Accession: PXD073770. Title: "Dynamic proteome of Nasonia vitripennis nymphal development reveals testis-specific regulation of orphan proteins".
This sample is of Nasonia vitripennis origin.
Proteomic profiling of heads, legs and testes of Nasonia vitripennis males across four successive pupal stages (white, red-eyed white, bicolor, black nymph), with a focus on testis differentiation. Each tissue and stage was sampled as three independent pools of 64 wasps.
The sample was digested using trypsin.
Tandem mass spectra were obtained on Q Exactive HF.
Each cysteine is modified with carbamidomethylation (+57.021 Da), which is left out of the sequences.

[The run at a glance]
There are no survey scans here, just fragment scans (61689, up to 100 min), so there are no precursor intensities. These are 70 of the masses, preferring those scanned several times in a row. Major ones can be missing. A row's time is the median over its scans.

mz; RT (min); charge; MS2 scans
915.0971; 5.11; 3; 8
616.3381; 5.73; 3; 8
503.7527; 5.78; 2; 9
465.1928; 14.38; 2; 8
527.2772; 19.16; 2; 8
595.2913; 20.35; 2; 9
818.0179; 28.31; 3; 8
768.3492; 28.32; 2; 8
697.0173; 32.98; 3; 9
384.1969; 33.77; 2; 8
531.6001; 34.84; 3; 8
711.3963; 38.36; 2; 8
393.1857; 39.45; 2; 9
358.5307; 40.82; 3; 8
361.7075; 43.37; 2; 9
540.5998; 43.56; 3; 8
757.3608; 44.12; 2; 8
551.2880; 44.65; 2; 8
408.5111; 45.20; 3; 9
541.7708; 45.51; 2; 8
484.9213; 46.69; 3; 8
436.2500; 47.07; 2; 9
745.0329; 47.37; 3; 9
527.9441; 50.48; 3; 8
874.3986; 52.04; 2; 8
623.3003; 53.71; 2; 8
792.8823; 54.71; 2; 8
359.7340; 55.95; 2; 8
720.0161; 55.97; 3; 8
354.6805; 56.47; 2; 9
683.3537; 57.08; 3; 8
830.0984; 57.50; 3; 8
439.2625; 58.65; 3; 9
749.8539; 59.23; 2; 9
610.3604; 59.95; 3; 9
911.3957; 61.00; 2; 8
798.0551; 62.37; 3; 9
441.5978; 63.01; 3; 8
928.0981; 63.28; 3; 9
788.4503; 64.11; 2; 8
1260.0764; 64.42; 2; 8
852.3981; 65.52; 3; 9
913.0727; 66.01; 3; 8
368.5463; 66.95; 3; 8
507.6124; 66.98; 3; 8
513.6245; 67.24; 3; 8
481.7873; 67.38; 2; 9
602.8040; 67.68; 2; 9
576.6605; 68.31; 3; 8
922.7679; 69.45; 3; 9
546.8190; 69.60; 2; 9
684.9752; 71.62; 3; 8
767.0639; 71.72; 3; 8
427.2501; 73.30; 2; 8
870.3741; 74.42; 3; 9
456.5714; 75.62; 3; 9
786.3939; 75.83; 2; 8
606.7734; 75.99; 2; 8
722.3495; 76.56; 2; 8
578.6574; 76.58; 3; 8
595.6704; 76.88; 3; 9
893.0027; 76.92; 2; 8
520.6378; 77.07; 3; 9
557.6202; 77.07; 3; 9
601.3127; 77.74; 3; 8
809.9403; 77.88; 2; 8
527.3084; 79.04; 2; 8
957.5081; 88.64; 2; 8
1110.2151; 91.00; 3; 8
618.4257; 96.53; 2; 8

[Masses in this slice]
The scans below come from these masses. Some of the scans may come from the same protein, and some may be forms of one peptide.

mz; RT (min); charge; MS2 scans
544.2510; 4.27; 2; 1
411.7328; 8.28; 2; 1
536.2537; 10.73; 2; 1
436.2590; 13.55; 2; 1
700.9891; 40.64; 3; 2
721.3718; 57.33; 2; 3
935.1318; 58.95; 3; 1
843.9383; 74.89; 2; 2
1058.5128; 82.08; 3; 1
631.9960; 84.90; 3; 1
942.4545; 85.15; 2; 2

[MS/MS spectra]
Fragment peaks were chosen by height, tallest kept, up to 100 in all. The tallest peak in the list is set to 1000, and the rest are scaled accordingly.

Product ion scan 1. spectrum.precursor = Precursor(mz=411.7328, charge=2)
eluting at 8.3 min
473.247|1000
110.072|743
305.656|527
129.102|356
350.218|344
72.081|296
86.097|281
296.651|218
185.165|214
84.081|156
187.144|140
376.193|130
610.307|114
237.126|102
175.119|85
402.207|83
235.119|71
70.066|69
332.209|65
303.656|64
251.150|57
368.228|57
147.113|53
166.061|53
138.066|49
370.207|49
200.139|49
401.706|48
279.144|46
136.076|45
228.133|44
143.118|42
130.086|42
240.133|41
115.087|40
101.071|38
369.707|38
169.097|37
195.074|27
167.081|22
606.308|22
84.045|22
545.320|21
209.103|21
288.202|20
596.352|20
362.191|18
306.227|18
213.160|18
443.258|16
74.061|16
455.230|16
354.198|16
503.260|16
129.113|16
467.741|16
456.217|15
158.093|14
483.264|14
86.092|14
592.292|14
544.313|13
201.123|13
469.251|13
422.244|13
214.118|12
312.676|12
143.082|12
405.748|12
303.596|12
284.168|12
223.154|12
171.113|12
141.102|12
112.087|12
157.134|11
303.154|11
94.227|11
Likeliest peptide: VIHPGSGR [90%]
Source protein: Aldose 1-epimerase (100118860, A0A7M7H7T3)
Peak labels: 70.066: imm P, 72.081: imm V, 86.097: imm L/I, 110.072: imm H, 112.087: imm R-NH3, 129.113: imm R, 158.093: y(1)-NH3, 175.119: y(1), 185.165: a(2), 213.160: b(2), 223.154: int. IH-CO, 235.119: int. HP, 237.126: y(5)^2+, 251.150: int. IH, 296.651: y(6)-H2O^2+, 305.656: y(6)^2+, 332.209: b(3)-H2O, 350.218: b(3), 376.193: y(4), 456.217: y(5)-NH3, 473.247: y(5), 592.292: y(6)-H2O, 610.307: y(6)

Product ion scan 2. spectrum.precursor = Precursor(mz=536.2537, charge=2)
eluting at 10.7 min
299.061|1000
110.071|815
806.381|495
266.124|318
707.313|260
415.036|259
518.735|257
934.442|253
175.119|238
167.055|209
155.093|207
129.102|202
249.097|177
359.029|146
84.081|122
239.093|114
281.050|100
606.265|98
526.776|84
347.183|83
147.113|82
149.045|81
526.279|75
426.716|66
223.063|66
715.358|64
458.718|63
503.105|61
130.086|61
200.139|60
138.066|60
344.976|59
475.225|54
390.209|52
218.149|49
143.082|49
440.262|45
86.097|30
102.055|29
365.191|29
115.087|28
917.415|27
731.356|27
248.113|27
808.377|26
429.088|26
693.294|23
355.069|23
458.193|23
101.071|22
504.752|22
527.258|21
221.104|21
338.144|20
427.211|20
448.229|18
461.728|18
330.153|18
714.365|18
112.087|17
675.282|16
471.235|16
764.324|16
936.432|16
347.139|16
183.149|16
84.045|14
Likeliest peptide: HQVTMNADR [99%]
Source protein: Aldose 1-epimerase (100118860, A0A7M7H7T3)
Peak labels: 84.045: imm Q-NH3, 101.071: imm Q, 110.071: imm H, 112.087: imm R-NH3, 175.119: y(1), 248.113: b(2)-H2O, 249.097: b(2)-NH3, 266.124: b(2), 347.139: int. TMN, 347.183: b(3)-H2O, 365.191: b(3), 448.229: b(4)-H2O, 458.718: y(8)-H2O^2+, 475.225: y(4), 606.265: y(5), 707.313: y(6), 806.381: y(7), 917.415: y(8)-NH3, 934.442: y(8)

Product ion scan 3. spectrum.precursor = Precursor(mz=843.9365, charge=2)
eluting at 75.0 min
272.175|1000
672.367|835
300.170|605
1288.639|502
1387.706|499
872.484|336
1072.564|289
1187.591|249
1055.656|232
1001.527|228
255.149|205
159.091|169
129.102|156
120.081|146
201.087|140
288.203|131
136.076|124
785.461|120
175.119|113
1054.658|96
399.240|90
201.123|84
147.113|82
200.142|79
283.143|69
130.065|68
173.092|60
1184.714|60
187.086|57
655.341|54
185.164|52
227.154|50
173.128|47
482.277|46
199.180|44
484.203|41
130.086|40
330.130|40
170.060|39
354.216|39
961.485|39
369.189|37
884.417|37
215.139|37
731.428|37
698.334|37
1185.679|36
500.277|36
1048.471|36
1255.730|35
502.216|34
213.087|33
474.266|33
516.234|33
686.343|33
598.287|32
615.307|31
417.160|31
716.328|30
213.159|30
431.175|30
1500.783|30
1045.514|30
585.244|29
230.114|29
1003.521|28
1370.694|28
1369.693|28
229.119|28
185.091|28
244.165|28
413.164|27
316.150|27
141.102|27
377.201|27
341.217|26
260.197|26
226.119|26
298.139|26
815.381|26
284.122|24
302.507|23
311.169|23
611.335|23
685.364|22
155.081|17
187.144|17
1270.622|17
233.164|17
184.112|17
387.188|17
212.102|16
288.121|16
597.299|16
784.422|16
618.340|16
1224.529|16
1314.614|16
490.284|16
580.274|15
Likeliest peptide: WIVTDAESIPTGEIR [99%]
Source protein: Aldose 1-epimerase (100118860, A0A7M7H7T3)
Peak labels: 159.091: imm W, 173.092: int. AE-CO, 173.128: int. VT-CO, 175.119: y(1), 185.164: int. IV-CO, 201.087: int. AE, 201.123: int. VT, 213.159: int. IV, 272.175: a(2), 288.121: int. TDA, 288.203: y(2), 298.139: int. VTD-H2O, 300.170: b(2), 316.150: int. VTD, 387.188: int. VTDA, 399.240: b(3), 417.160: int. TDAE, 474.266: y(4), 482.277: b(4)-H2O, 597.299: b(5)-H2O, 615.307: b(5), 655.341: y(6)-NH3, 672.367: y(6), 872.484: y(8), 884.417: b(8)-H2O, 1001.527: y(9), 1072.564: y(10), 1187.591: y(11), 1270.622: b(12), 1288.639: y(12), 1369.693: y(13)-H2O, 1370.694: y(13)-H2O iso1, 1387.706: y(13), 1500.783: y(14)

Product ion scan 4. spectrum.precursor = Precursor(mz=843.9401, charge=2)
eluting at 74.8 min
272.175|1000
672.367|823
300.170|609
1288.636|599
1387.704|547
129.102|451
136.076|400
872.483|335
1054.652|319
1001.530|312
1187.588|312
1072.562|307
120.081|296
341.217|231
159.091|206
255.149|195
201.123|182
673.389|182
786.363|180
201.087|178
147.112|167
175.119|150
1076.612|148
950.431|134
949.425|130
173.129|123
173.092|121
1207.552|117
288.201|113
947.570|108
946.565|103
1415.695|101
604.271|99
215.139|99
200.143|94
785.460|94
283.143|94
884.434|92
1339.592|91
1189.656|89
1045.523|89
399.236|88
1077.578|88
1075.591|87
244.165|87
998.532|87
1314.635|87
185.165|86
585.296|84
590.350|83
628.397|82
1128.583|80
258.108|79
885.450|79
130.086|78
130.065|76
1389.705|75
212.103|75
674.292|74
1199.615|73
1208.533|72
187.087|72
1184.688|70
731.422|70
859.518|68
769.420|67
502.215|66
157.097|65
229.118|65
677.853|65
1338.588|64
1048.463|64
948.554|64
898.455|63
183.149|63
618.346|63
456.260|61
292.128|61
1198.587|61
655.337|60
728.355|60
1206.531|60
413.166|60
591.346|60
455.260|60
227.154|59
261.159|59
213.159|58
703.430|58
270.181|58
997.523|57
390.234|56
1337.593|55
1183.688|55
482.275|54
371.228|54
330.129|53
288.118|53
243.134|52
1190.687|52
The same precursor as scan 3 and at about the same time. The peaks in common include that scan's y(2), y(6), y(8), y(9), y(10), y(11), y(12) and y(13).
Likeliest peptide: WIVTDAESIPTGEIR [99%]
Source protein: Aldose 1-epimerase (100118860, A0A7M7H7T3)
Peak labels: 159.091: imm W, 173.092: int. AE-CO, 173.129: int. VT-CO, 175.119: y(1), 185.165: int. IV-CO, 201.087: int. AE, 201.123: int. VT, 213.159: int. IV, 215.139: int. EI-CO, 243.134: int. EI, 272.175: a(2), 288.118: int. TDA, 288.201: y(2), 300.170: b(2), 399.236: b(3), 456.260: y(4)-H2O, 482.275: b(4)-H2O, 585.296: y(11)-H2O^2+, 655.337: y(6)-NH3, 672.367: y(6), 872.483: y(8), 1001.530: y(9), 1072.562: y(10), 1187.588: y(11), 1288.636: y(12), 1387.704: y(13)

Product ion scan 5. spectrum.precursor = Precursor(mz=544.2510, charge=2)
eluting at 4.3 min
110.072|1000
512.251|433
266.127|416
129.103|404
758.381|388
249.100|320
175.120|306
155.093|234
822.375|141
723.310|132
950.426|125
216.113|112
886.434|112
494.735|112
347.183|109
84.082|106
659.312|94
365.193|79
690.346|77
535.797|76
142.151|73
Relative to scan 2, the neutral mass is about 15.99 Da heavier. Shared peaks include scan 2's b(2), b(3) and y(1). Shifted by that mass: scan 2's y(6) to 723.310, y(7) to 822.375, y(8) to 950.426.
Likeliest peptide: HQVTM[Oxidation]NADR [99%]
Source protein: Aldose 1-epimerase (100118860, A0A7M7H7T3)
Peak labels: 110.072: imm H, 175.120: y(1), 249.100: b(2)-NH3, 266.127: b(2), 347.183: b(3)-H2O, 365.193: b(3), 512.251: parent-CH4SO^2+, 659.312: y(6)-CH4SO, 723.310: y(6), 758.381: y(7)-CH4SO, 822.375: y(7), 886.434: y(8)-CH4SO, 950.426: y(8)

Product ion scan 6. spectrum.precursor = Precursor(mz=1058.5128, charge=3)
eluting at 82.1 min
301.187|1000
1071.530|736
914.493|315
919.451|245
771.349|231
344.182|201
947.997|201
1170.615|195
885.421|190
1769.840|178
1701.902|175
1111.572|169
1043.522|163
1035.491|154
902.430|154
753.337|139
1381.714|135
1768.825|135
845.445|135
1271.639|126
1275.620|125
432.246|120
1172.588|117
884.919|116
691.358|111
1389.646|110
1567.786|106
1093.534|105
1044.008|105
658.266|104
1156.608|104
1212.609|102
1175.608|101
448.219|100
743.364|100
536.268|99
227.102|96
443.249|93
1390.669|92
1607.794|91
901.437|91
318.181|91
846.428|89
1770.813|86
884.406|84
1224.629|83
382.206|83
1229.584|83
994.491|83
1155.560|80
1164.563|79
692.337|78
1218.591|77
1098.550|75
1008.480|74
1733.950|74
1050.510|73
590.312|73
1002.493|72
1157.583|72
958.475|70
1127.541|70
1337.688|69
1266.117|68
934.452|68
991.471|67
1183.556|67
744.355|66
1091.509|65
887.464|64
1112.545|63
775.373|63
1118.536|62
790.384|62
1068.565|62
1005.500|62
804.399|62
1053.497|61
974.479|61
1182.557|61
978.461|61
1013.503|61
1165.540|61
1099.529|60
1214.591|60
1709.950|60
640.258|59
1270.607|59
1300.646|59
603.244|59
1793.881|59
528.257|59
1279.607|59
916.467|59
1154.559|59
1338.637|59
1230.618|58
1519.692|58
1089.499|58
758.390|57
Likeliest peptide: TLEVFSNQPGVQFYTAN[Deamidated]GFPESGTEGIPGK at M+1 [65%]; TLEVFSNQPGVQFYTANGFPESGTEGIPGK at M+2 [20%]
The extra dalton could be deamidation or an isotope peak.
Source protein: Aldose 1-epimerase (100118860, A0A7M7H7T3)
Peak labels (top candidate): 301.187: y(3), 344.182: b(3), 382.206: int. QPGV, 443.249: b(4), 448.219: int. VFSN, 536.268: y(11)^2+, 590.312: b(5), 692.337: int. PGVQFY, 758.390: y(8), 845.445: y(9), 901.437: b(8)-H2O, 902.430: b(8)-NH3, 919.451: b(8), 974.479: y(10), 1050.510: y(20)^2+, 1071.530: y(11), 1118.536: y(22)-H2O^2+, 1127.541: y(22)^2+, 1155.560: b(11)-NH3, 1172.588: b(11), 1182.557: y(23)-H2O^2+, 1218.591: y(12), 1275.620: y(13), 1300.646: b(12), 1390.669: y(14)

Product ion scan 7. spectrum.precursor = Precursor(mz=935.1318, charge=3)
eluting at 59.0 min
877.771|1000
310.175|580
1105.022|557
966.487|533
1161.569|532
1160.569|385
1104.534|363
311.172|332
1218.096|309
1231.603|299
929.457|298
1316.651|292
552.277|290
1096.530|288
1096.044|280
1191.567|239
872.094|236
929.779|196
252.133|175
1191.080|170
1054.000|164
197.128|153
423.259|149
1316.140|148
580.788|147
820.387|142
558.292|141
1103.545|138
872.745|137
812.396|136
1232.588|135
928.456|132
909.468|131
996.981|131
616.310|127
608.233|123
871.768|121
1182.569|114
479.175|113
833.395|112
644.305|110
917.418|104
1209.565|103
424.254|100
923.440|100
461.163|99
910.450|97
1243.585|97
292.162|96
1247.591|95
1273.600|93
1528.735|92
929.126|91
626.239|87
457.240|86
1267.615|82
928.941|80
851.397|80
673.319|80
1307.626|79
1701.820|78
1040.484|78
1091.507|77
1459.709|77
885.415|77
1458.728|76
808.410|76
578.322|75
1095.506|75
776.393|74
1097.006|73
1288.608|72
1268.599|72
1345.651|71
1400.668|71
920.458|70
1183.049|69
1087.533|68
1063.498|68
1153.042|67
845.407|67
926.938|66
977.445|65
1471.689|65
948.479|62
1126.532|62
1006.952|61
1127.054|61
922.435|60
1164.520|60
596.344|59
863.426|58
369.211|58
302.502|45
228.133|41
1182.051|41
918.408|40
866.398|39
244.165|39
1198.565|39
Likeliest peptide: ATPVNLTNHSYFNLAGHGTNAAEIYK [99%]
Source protein: Aldose 1-epimerase (100118860, A0A7M7H7T3)
Peak labels: 197.128: int. PV, 228.133: int. NL, 252.133: b(3)-H2O, 292.162: y(2)-H2O, 310.175: y(2), 311.172: int. PVN, 369.211: b(4), 423.259: y(3), 424.254: int. PVNL, 552.277: y(10)^2+, 578.322: b(6)-H2O, 580.788: y(11)^2+, 596.344: b(6), 616.310: y(12)^2+, 673.319: b(12)^2+, 808.410: y(7), 877.771: y(24)^3+, 909.468: y(8), 910.450: b(17)-H2O^2+, 928.456: y(17)^2+, 929.126: parent-H2O^3+, 929.457: parent-NH3^3+, 948.479: b(9), 966.487: y(9), 996.981: y(18)^2+, 1054.000: y(19)^2+, 1095.506: y(20)-H2O^2+, 1103.545: y(10), 1104.534: y(20)^2+, 1126.532: b(22)^2+, 1160.569: y(11), 1161.569: y(11) iso1, 1182.051: b(23)-H2O^2+, 1182.569: b(23)-NH3^2+, 1191.080: b(23)^2+, 1198.565: b(11), 1209.565: y(22)-NH3^2+, 1218.096: y(22)^2+, 1231.603: y(12), 1247.591: b(24)^2+, 1267.615: y(23)^2+, 1307.626: y(24)-NH3^2+, 1316.140: y(24)^2+, 1316.651: y(24)^2+ iso1, 1345.651: b(12), 1458.728: y(14), 1459.709: b(13)

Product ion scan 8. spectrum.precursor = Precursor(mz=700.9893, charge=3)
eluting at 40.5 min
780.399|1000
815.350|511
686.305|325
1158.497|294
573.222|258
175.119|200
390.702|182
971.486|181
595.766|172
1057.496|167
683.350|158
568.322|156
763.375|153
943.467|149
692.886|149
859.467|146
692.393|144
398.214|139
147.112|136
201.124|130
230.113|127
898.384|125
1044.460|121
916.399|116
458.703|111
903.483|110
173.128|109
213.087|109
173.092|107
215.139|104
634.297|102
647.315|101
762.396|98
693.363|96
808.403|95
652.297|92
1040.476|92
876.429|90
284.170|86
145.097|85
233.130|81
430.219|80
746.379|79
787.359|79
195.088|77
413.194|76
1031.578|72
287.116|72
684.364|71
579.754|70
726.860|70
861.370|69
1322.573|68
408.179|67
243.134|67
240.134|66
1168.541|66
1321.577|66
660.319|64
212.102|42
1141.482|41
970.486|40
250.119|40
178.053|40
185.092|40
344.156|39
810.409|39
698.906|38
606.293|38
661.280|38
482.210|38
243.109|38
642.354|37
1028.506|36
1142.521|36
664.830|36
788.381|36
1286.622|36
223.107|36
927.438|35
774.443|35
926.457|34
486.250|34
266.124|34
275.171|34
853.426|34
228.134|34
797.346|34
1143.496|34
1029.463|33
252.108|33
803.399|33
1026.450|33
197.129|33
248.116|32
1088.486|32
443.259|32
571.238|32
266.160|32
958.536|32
Likeliest peptide: HGAFCLETQNYPDAVNHK [99%]
Source protein: Aldose 1-epimerase (100118860, A0A7M7H7T3)
Peak labels: 147.112: y(1), 185.092: int. PD-CO, 195.088: b(2), 212.102: int. TQ-H2O, 213.087: int. PD, 215.139: int. LE-CO, 230.113: int. TQ, 243.109: int. QN, 243.134: int. LE, 248.116: b(3)-H2O, 252.108: int. NH, 266.124: b(3), 266.160: y(2)-H2O, 284.170: y(2), 287.116: b(5)^2+, 344.156: int. TQN, 390.702: y(7)^2+, 398.214: y(3), 408.179: b(7)^2+, 413.194: b(4), 458.703: b(8)^2+, 568.322: y(5), 571.238: b(10)-NH3^2+, 573.222: b(5), 579.754: b(10)^2+, 634.297: int. PDAVNH, 661.280: b(11)^2+, 683.350: y(6), 686.305: b(6), 762.396: y(7)-H2O, 763.375: y(7)-NH3, 780.399: y(7), 787.359: a(7), 797.346: b(7)-H2O, 815.350: b(7), 898.384: b(8)-H2O, 916.399: b(8), 943.467: y(8), 1026.450: b(9)-H2O, 1040.476: y(9)-NH3, 1044.460: b(9), 1057.496: y(9), 1141.482: b(10)-NH3, 1158.497: b(10), 1168.541: y(10)-NH3, 1286.622: y(11), 1321.577: b(11), 1322.573: b(11) iso1

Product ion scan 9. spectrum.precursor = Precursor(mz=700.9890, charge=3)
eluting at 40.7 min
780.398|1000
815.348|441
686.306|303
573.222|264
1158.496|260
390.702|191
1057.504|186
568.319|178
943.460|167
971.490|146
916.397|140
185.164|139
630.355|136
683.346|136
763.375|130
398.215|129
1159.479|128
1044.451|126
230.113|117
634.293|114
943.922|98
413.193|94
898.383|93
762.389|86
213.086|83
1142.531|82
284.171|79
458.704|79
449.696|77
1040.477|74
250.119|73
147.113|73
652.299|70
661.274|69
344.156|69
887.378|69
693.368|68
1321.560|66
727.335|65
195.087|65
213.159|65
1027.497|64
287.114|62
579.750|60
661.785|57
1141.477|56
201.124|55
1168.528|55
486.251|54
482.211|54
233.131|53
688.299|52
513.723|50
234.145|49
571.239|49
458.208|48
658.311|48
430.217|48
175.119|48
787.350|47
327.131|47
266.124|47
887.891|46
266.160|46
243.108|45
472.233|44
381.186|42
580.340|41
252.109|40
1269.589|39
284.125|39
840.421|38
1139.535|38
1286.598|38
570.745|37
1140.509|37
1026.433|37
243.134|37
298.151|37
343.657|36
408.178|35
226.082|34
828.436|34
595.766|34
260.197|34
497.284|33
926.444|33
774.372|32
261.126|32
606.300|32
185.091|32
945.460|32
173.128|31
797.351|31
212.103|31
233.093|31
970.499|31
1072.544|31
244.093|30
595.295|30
Same precursor as scan 8 and at about the same time. Recurring here: that scan's y(3), y(5), y(6), y(7), y(7)^2+, y(8), y(9) and y(11).
Likeliest peptide: HGAFCLETQNYPDAVNHK [99%]
Source protein: Aldose 1-epimerase (100118860, A0A7M7H7T3)
Peak labels: 147.113: y(1), 185.091: int. PD-CO, 195.087: b(2), 212.103: int. TQ-H2O, 213.086: int. PD, 230.113: int. TQ, 243.108: int. QN, 243.134: int. LE, 252.109: int. NH, 266.124: b(3), 266.160: y(2)-H2O, 284.125: int. PDA, 284.171: y(2), 287.114: b(5)^2+, 343.657: b(6)^2+, 344.156: int. TQN, 381.186: y(3)-NH3, 390.702: y(7)^2+, 398.215: y(3), 408.178: b(7)^2+, 413.193: b(4), 449.696: b(8)-H2O^2+, 458.704: b(8)^2+, 472.233: y(8)^2+, 497.284: y(4), 513.723: b(9)-H2O^2+, 568.319: y(5), 570.745: b(10)-H2O^2+, 571.239: b(10)-NH3^2+, 573.222: b(5), 579.750: b(10)^2+, 634.293: int. PDAVNH, 658.311: a(6), 683.346: y(6), 686.306: b(6), 762.389: y(7)-H2O, 763.375: y(7)-NH3, 780.398: y(7), 787.350: a(7), 815.348: b(7), 898.383: b(8)-H2O, 916.397: b(8), 943.460: y(8), 1040.477: y(9)-NH3, 1044.451: b(9), 1057.504: y(9), 1141.477: b(10)-NH3, 1158.496: b(10), 1168.528: y(10)-NH3, 1269.589: y(11)-NH3, 1286.598: y(11), 1321.560: b(11)

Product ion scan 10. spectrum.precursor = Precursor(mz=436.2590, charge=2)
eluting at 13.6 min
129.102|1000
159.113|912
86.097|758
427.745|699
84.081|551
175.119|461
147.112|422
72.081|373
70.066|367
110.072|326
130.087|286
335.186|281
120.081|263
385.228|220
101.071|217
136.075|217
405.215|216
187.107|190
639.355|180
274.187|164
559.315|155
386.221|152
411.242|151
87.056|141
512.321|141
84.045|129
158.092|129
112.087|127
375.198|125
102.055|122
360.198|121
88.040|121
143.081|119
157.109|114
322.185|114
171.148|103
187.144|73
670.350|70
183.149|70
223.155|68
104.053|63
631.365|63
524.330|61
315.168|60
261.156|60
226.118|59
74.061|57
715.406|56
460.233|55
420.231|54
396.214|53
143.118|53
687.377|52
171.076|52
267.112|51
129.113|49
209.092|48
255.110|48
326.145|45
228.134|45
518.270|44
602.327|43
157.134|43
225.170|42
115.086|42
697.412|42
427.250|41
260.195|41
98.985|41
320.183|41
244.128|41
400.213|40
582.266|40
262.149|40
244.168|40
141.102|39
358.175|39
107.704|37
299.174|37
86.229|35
Likeliest peptide: RLIEANR [90%]
Source protein: Glyoxylate reductase/hydroxypyruvate reductase (A0A7M7LR87)
Peak labels: 84.045: imm E-H2O, 86.097: imm L/I, 87.056: imm N, 102.055: imm E, 112.087: imm R-NH3, 129.113: a(1), 157.109: y(1)-H2O, 158.092: y(1)-NH3, 175.119: y(1), 360.198: y(3), 427.250: parent-H2O^2+, 427.745: parent-NH3^2+, 512.321: b(4), 602.327: y(5), 697.412: b(6), 715.406: y(6)

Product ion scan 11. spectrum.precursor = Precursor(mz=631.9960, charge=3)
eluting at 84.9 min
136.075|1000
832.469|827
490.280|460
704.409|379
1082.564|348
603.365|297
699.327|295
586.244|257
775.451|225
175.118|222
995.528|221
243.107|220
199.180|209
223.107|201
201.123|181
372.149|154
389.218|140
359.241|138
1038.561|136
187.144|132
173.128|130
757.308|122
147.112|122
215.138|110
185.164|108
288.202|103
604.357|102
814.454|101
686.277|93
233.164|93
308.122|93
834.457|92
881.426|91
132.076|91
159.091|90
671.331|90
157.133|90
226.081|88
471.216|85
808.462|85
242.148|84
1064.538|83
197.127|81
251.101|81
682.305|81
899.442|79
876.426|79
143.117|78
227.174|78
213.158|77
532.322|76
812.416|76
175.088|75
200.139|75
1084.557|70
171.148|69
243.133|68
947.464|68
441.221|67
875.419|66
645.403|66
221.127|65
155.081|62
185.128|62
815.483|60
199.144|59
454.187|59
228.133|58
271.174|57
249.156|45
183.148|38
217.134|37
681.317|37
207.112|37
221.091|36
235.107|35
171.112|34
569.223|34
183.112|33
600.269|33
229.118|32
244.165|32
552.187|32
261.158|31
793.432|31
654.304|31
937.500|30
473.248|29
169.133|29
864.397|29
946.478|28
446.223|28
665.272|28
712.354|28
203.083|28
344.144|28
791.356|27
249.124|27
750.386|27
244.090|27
Likeliest peptide: NQEVDIISYGATIMAIR [99%]
Source protein: Aldose 1-epimerase (100118860, A0A7M7H7T3)
Peak labels: 136.075: imm Y, 157.133: int. AI-CO, 173.128: int. IS-CO, 175.088: int. MA-CO, 175.118: y(1), 183.112: int. IS-H2O, 185.128: int. AI, 187.144: int. TI-CO, 197.127: int. TI-H2O, 199.180: int. II-CO, 201.123: int. IS, 203.083: int. MA, 215.138: int. TI, 221.091: int. YG, 223.107: int. SY-CO, 226.081: b(2)-NH3, 227.174: int. II, 229.118: int. EV, 243.107: b(2), 251.101: int. SY, 271.174: y(2)-NH3, 288.202: y(2), 308.122: int. SYG, 344.144: int. EVD, 359.241: y(3), 372.149: b(3), 454.187: b(4)-NH3, 471.216: b(4), 473.248: y(4)-NH3, 490.280: y(4), 569.223: b(5)-NH3, 586.244: b(5), 603.365: y(5), 671.331: a(6), 681.317: b(6)-H2O, 682.305: b(6)-NH3, 699.327: b(6), 704.409: y(6), 775.451: y(7), 812.416: b(7), 814.454: y(8)-H2O, 832.469: y(8), 881.426: b(8)-H2O, 899.442: b(8), 995.528: y(9), 1064.538: y(10)-H2O, 1082.564: y(10)

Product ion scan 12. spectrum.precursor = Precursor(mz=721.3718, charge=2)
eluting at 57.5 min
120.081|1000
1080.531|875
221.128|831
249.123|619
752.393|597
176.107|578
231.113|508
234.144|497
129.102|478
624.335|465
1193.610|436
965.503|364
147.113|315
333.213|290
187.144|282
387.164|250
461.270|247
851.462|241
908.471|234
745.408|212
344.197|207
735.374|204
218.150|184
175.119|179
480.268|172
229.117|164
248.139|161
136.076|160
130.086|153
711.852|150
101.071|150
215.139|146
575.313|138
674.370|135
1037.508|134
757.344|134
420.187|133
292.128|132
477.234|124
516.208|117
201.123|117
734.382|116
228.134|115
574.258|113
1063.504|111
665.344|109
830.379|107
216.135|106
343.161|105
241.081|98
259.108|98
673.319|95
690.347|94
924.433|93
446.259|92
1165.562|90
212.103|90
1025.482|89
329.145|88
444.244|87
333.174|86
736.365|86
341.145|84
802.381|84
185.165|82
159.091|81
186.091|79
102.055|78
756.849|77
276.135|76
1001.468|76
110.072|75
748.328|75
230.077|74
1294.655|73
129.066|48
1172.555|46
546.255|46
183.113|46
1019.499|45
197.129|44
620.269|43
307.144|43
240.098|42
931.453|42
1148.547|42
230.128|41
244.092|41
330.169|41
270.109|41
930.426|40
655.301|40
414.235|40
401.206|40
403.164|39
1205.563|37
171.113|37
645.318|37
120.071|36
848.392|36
Likeliest peptide: FTIDNVQYQVSK [99%]
Source protein: Aldose 1-epimerase (100118860, A0A7M7H7T3)
Peak labels: 101.071: imm Q, 120.081: imm F, 129.102: y(1)-H2O, 130.086: y(1)-NH3, 136.076: imm Y, 147.113: y(1), 187.144: int. TI-CO, 197.129: int. TI-H2O, 201.123: int. ID-CO, 215.139: int. TI, 216.135: y(2)-H2O, 221.128: a(2), 228.134: int. VQ, 229.117: int. ID, 230.077: int. DN, 231.113: b(2)-H2O, 234.144: y(2), 249.123: b(2), 292.128: int. QY, 329.145: int. DNV, 333.213: y(3), 343.161: int. IDN, 344.197: b(3)-H2O, 420.187: int. QYQ, 444.244: y(4)-NH3, 461.270: y(4), 477.234: b(4), 624.335: y(5), 673.319: b(6)-NH3, 690.347: b(6), 734.382: y(6)-H2O, 752.393: y(6), 851.462: y(7), 965.503: y(8), 1063.504: y(9)-NH3, 1080.531: y(9), 1193.610: y(10), 1294.655: y(11)

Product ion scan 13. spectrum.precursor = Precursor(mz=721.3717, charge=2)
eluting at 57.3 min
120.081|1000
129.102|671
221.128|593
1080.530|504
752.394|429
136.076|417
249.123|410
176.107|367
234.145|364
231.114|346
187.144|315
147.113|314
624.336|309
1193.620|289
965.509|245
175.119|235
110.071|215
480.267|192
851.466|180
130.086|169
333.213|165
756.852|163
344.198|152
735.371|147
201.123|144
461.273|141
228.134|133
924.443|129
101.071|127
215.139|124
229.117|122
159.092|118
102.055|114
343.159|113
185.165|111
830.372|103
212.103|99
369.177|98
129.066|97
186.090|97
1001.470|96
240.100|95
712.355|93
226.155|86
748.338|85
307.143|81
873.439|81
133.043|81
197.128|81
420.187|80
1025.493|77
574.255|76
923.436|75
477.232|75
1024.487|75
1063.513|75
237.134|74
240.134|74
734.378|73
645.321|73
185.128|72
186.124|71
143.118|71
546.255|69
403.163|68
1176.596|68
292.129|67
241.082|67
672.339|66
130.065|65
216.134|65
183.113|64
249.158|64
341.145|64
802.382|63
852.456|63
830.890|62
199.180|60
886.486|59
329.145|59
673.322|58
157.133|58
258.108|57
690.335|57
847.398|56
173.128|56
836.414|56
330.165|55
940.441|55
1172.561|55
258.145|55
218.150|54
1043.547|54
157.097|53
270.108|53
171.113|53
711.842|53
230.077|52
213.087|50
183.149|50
Same precursor as scan 12 and at about the same time. Recurring here: scan 12's y(3), y(4), y(5), y(6), y(7), y(8), y(9) and y(10).
Likeliest peptide: FTIDNVQYQVSK [99%]
Source protein: Aldose 1-epimerase (100118860, A0A7M7H7T3)
Peak labels: 101.071: imm Q, 120.081: imm F, 129.102: y(1)-H2O, 130.086: y(1)-NH3, 136.076: imm Y, 147.113: y(1), 187.144: int. TI-CO, 197.128: int. TI-H2O, 201.123: int. ID-CO, 215.139: int. TI, 216.134: y(2)-H2O, 221.128: a(2), 228.134: int. VQ, 229.117: int. ID, 230.077: int. DN, 231.114: b(2)-H2O, 234.145: y(2), 249.123: b(2), 292.129: int. QY, 329.145: int. DNV, 330.165: int. TID, 333.213: y(3), 343.159: int. IDN, 344.198: b(3)-H2O, 420.187: int. QYQ, 461.273: y(4), 477.232: b(4), 574.255: b(5)-NH3, 624.336: y(5), 672.339: b(6)-H2O, 673.322: b(6)-NH3, 712.355: parent-H2O^2+, 734.378: y(6)-H2O, 735.371: y(6)-NH3, 752.394: y(6), 851.466: y(7), 965.509: y(8), 1063.513: y(9)-NH3, 1080.530: y(9), 1176.596: y(10)-NH3, 1193.620: y(10)

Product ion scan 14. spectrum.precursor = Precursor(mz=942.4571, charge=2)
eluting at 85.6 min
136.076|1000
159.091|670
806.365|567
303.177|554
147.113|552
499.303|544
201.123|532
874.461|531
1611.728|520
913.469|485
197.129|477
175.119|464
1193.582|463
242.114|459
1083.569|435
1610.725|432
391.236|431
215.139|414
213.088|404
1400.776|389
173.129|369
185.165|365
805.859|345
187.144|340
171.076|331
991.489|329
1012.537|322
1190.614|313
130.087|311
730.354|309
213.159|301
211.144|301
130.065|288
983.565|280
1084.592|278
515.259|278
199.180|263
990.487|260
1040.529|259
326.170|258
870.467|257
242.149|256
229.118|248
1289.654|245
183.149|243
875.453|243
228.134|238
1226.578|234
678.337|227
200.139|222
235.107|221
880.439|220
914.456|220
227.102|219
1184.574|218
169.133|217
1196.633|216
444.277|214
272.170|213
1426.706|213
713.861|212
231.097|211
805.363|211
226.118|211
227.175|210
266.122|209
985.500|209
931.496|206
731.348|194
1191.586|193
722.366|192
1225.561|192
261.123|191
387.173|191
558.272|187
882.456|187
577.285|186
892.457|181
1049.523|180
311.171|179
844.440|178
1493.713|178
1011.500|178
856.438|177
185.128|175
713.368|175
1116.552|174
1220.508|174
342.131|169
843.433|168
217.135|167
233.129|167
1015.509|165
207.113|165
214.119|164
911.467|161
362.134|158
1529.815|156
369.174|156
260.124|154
Likeliest peptide: unidentified

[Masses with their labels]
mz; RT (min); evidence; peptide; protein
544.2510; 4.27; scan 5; HQVTM[Oxidation]NADR; Aldose 1-epimerase (A0A7M7H7T3)
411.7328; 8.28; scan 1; VIHPGSGR; Aldose 1-epimerase (A0A7M7H7T3)
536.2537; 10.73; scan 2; HQVTMNADR; Aldose 1-epimerase (A0A7M7H7T3)
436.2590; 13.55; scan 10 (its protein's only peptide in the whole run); RLIEANR; Glyoxylate reductase/hydroxypyruvate reductase (A0A7M7LR87) (rests on one peptide)
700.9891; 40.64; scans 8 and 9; HGAFCLETQNYPDAVNHK; Aldose 1-epimerase (A0A7M7H7T3)
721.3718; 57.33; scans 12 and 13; FTIDNVQYQVSK; Aldose 1-epimerase (A0A7M7H7T3)
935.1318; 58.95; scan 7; ATPVNLTNHSYFNLAGHGTNAAEIYK; Aldose 1-epimerase (A0A7M7H7T3)
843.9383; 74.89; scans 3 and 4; WIVTDAESIPTGEIR; Aldose 1-epimerase (A0A7M7H7T3)
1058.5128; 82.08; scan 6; TLEVFSNQPGVQFYTAN[Deamidated]GFPESGTEGIPGK at M+1 (uncertain); Aldose 1-epimerase (A0A7M7H7T3)
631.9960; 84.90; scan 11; NQEVDIISYGATIMAIR; Aldose 1-epimerase (A0A7M7H7T3)
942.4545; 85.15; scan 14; unassigned; -

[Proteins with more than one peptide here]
- Scans 1, 2, 3, 4, 5, 6, 7, 8, 9, 11, 12 and 13: 8 peptides of Aldose 1-epimerase (100118860, A0A7M7H7T3). These scans cover residues 74-90, 135-146, 216-265, 313-350 and 358-375 of its 400 residues.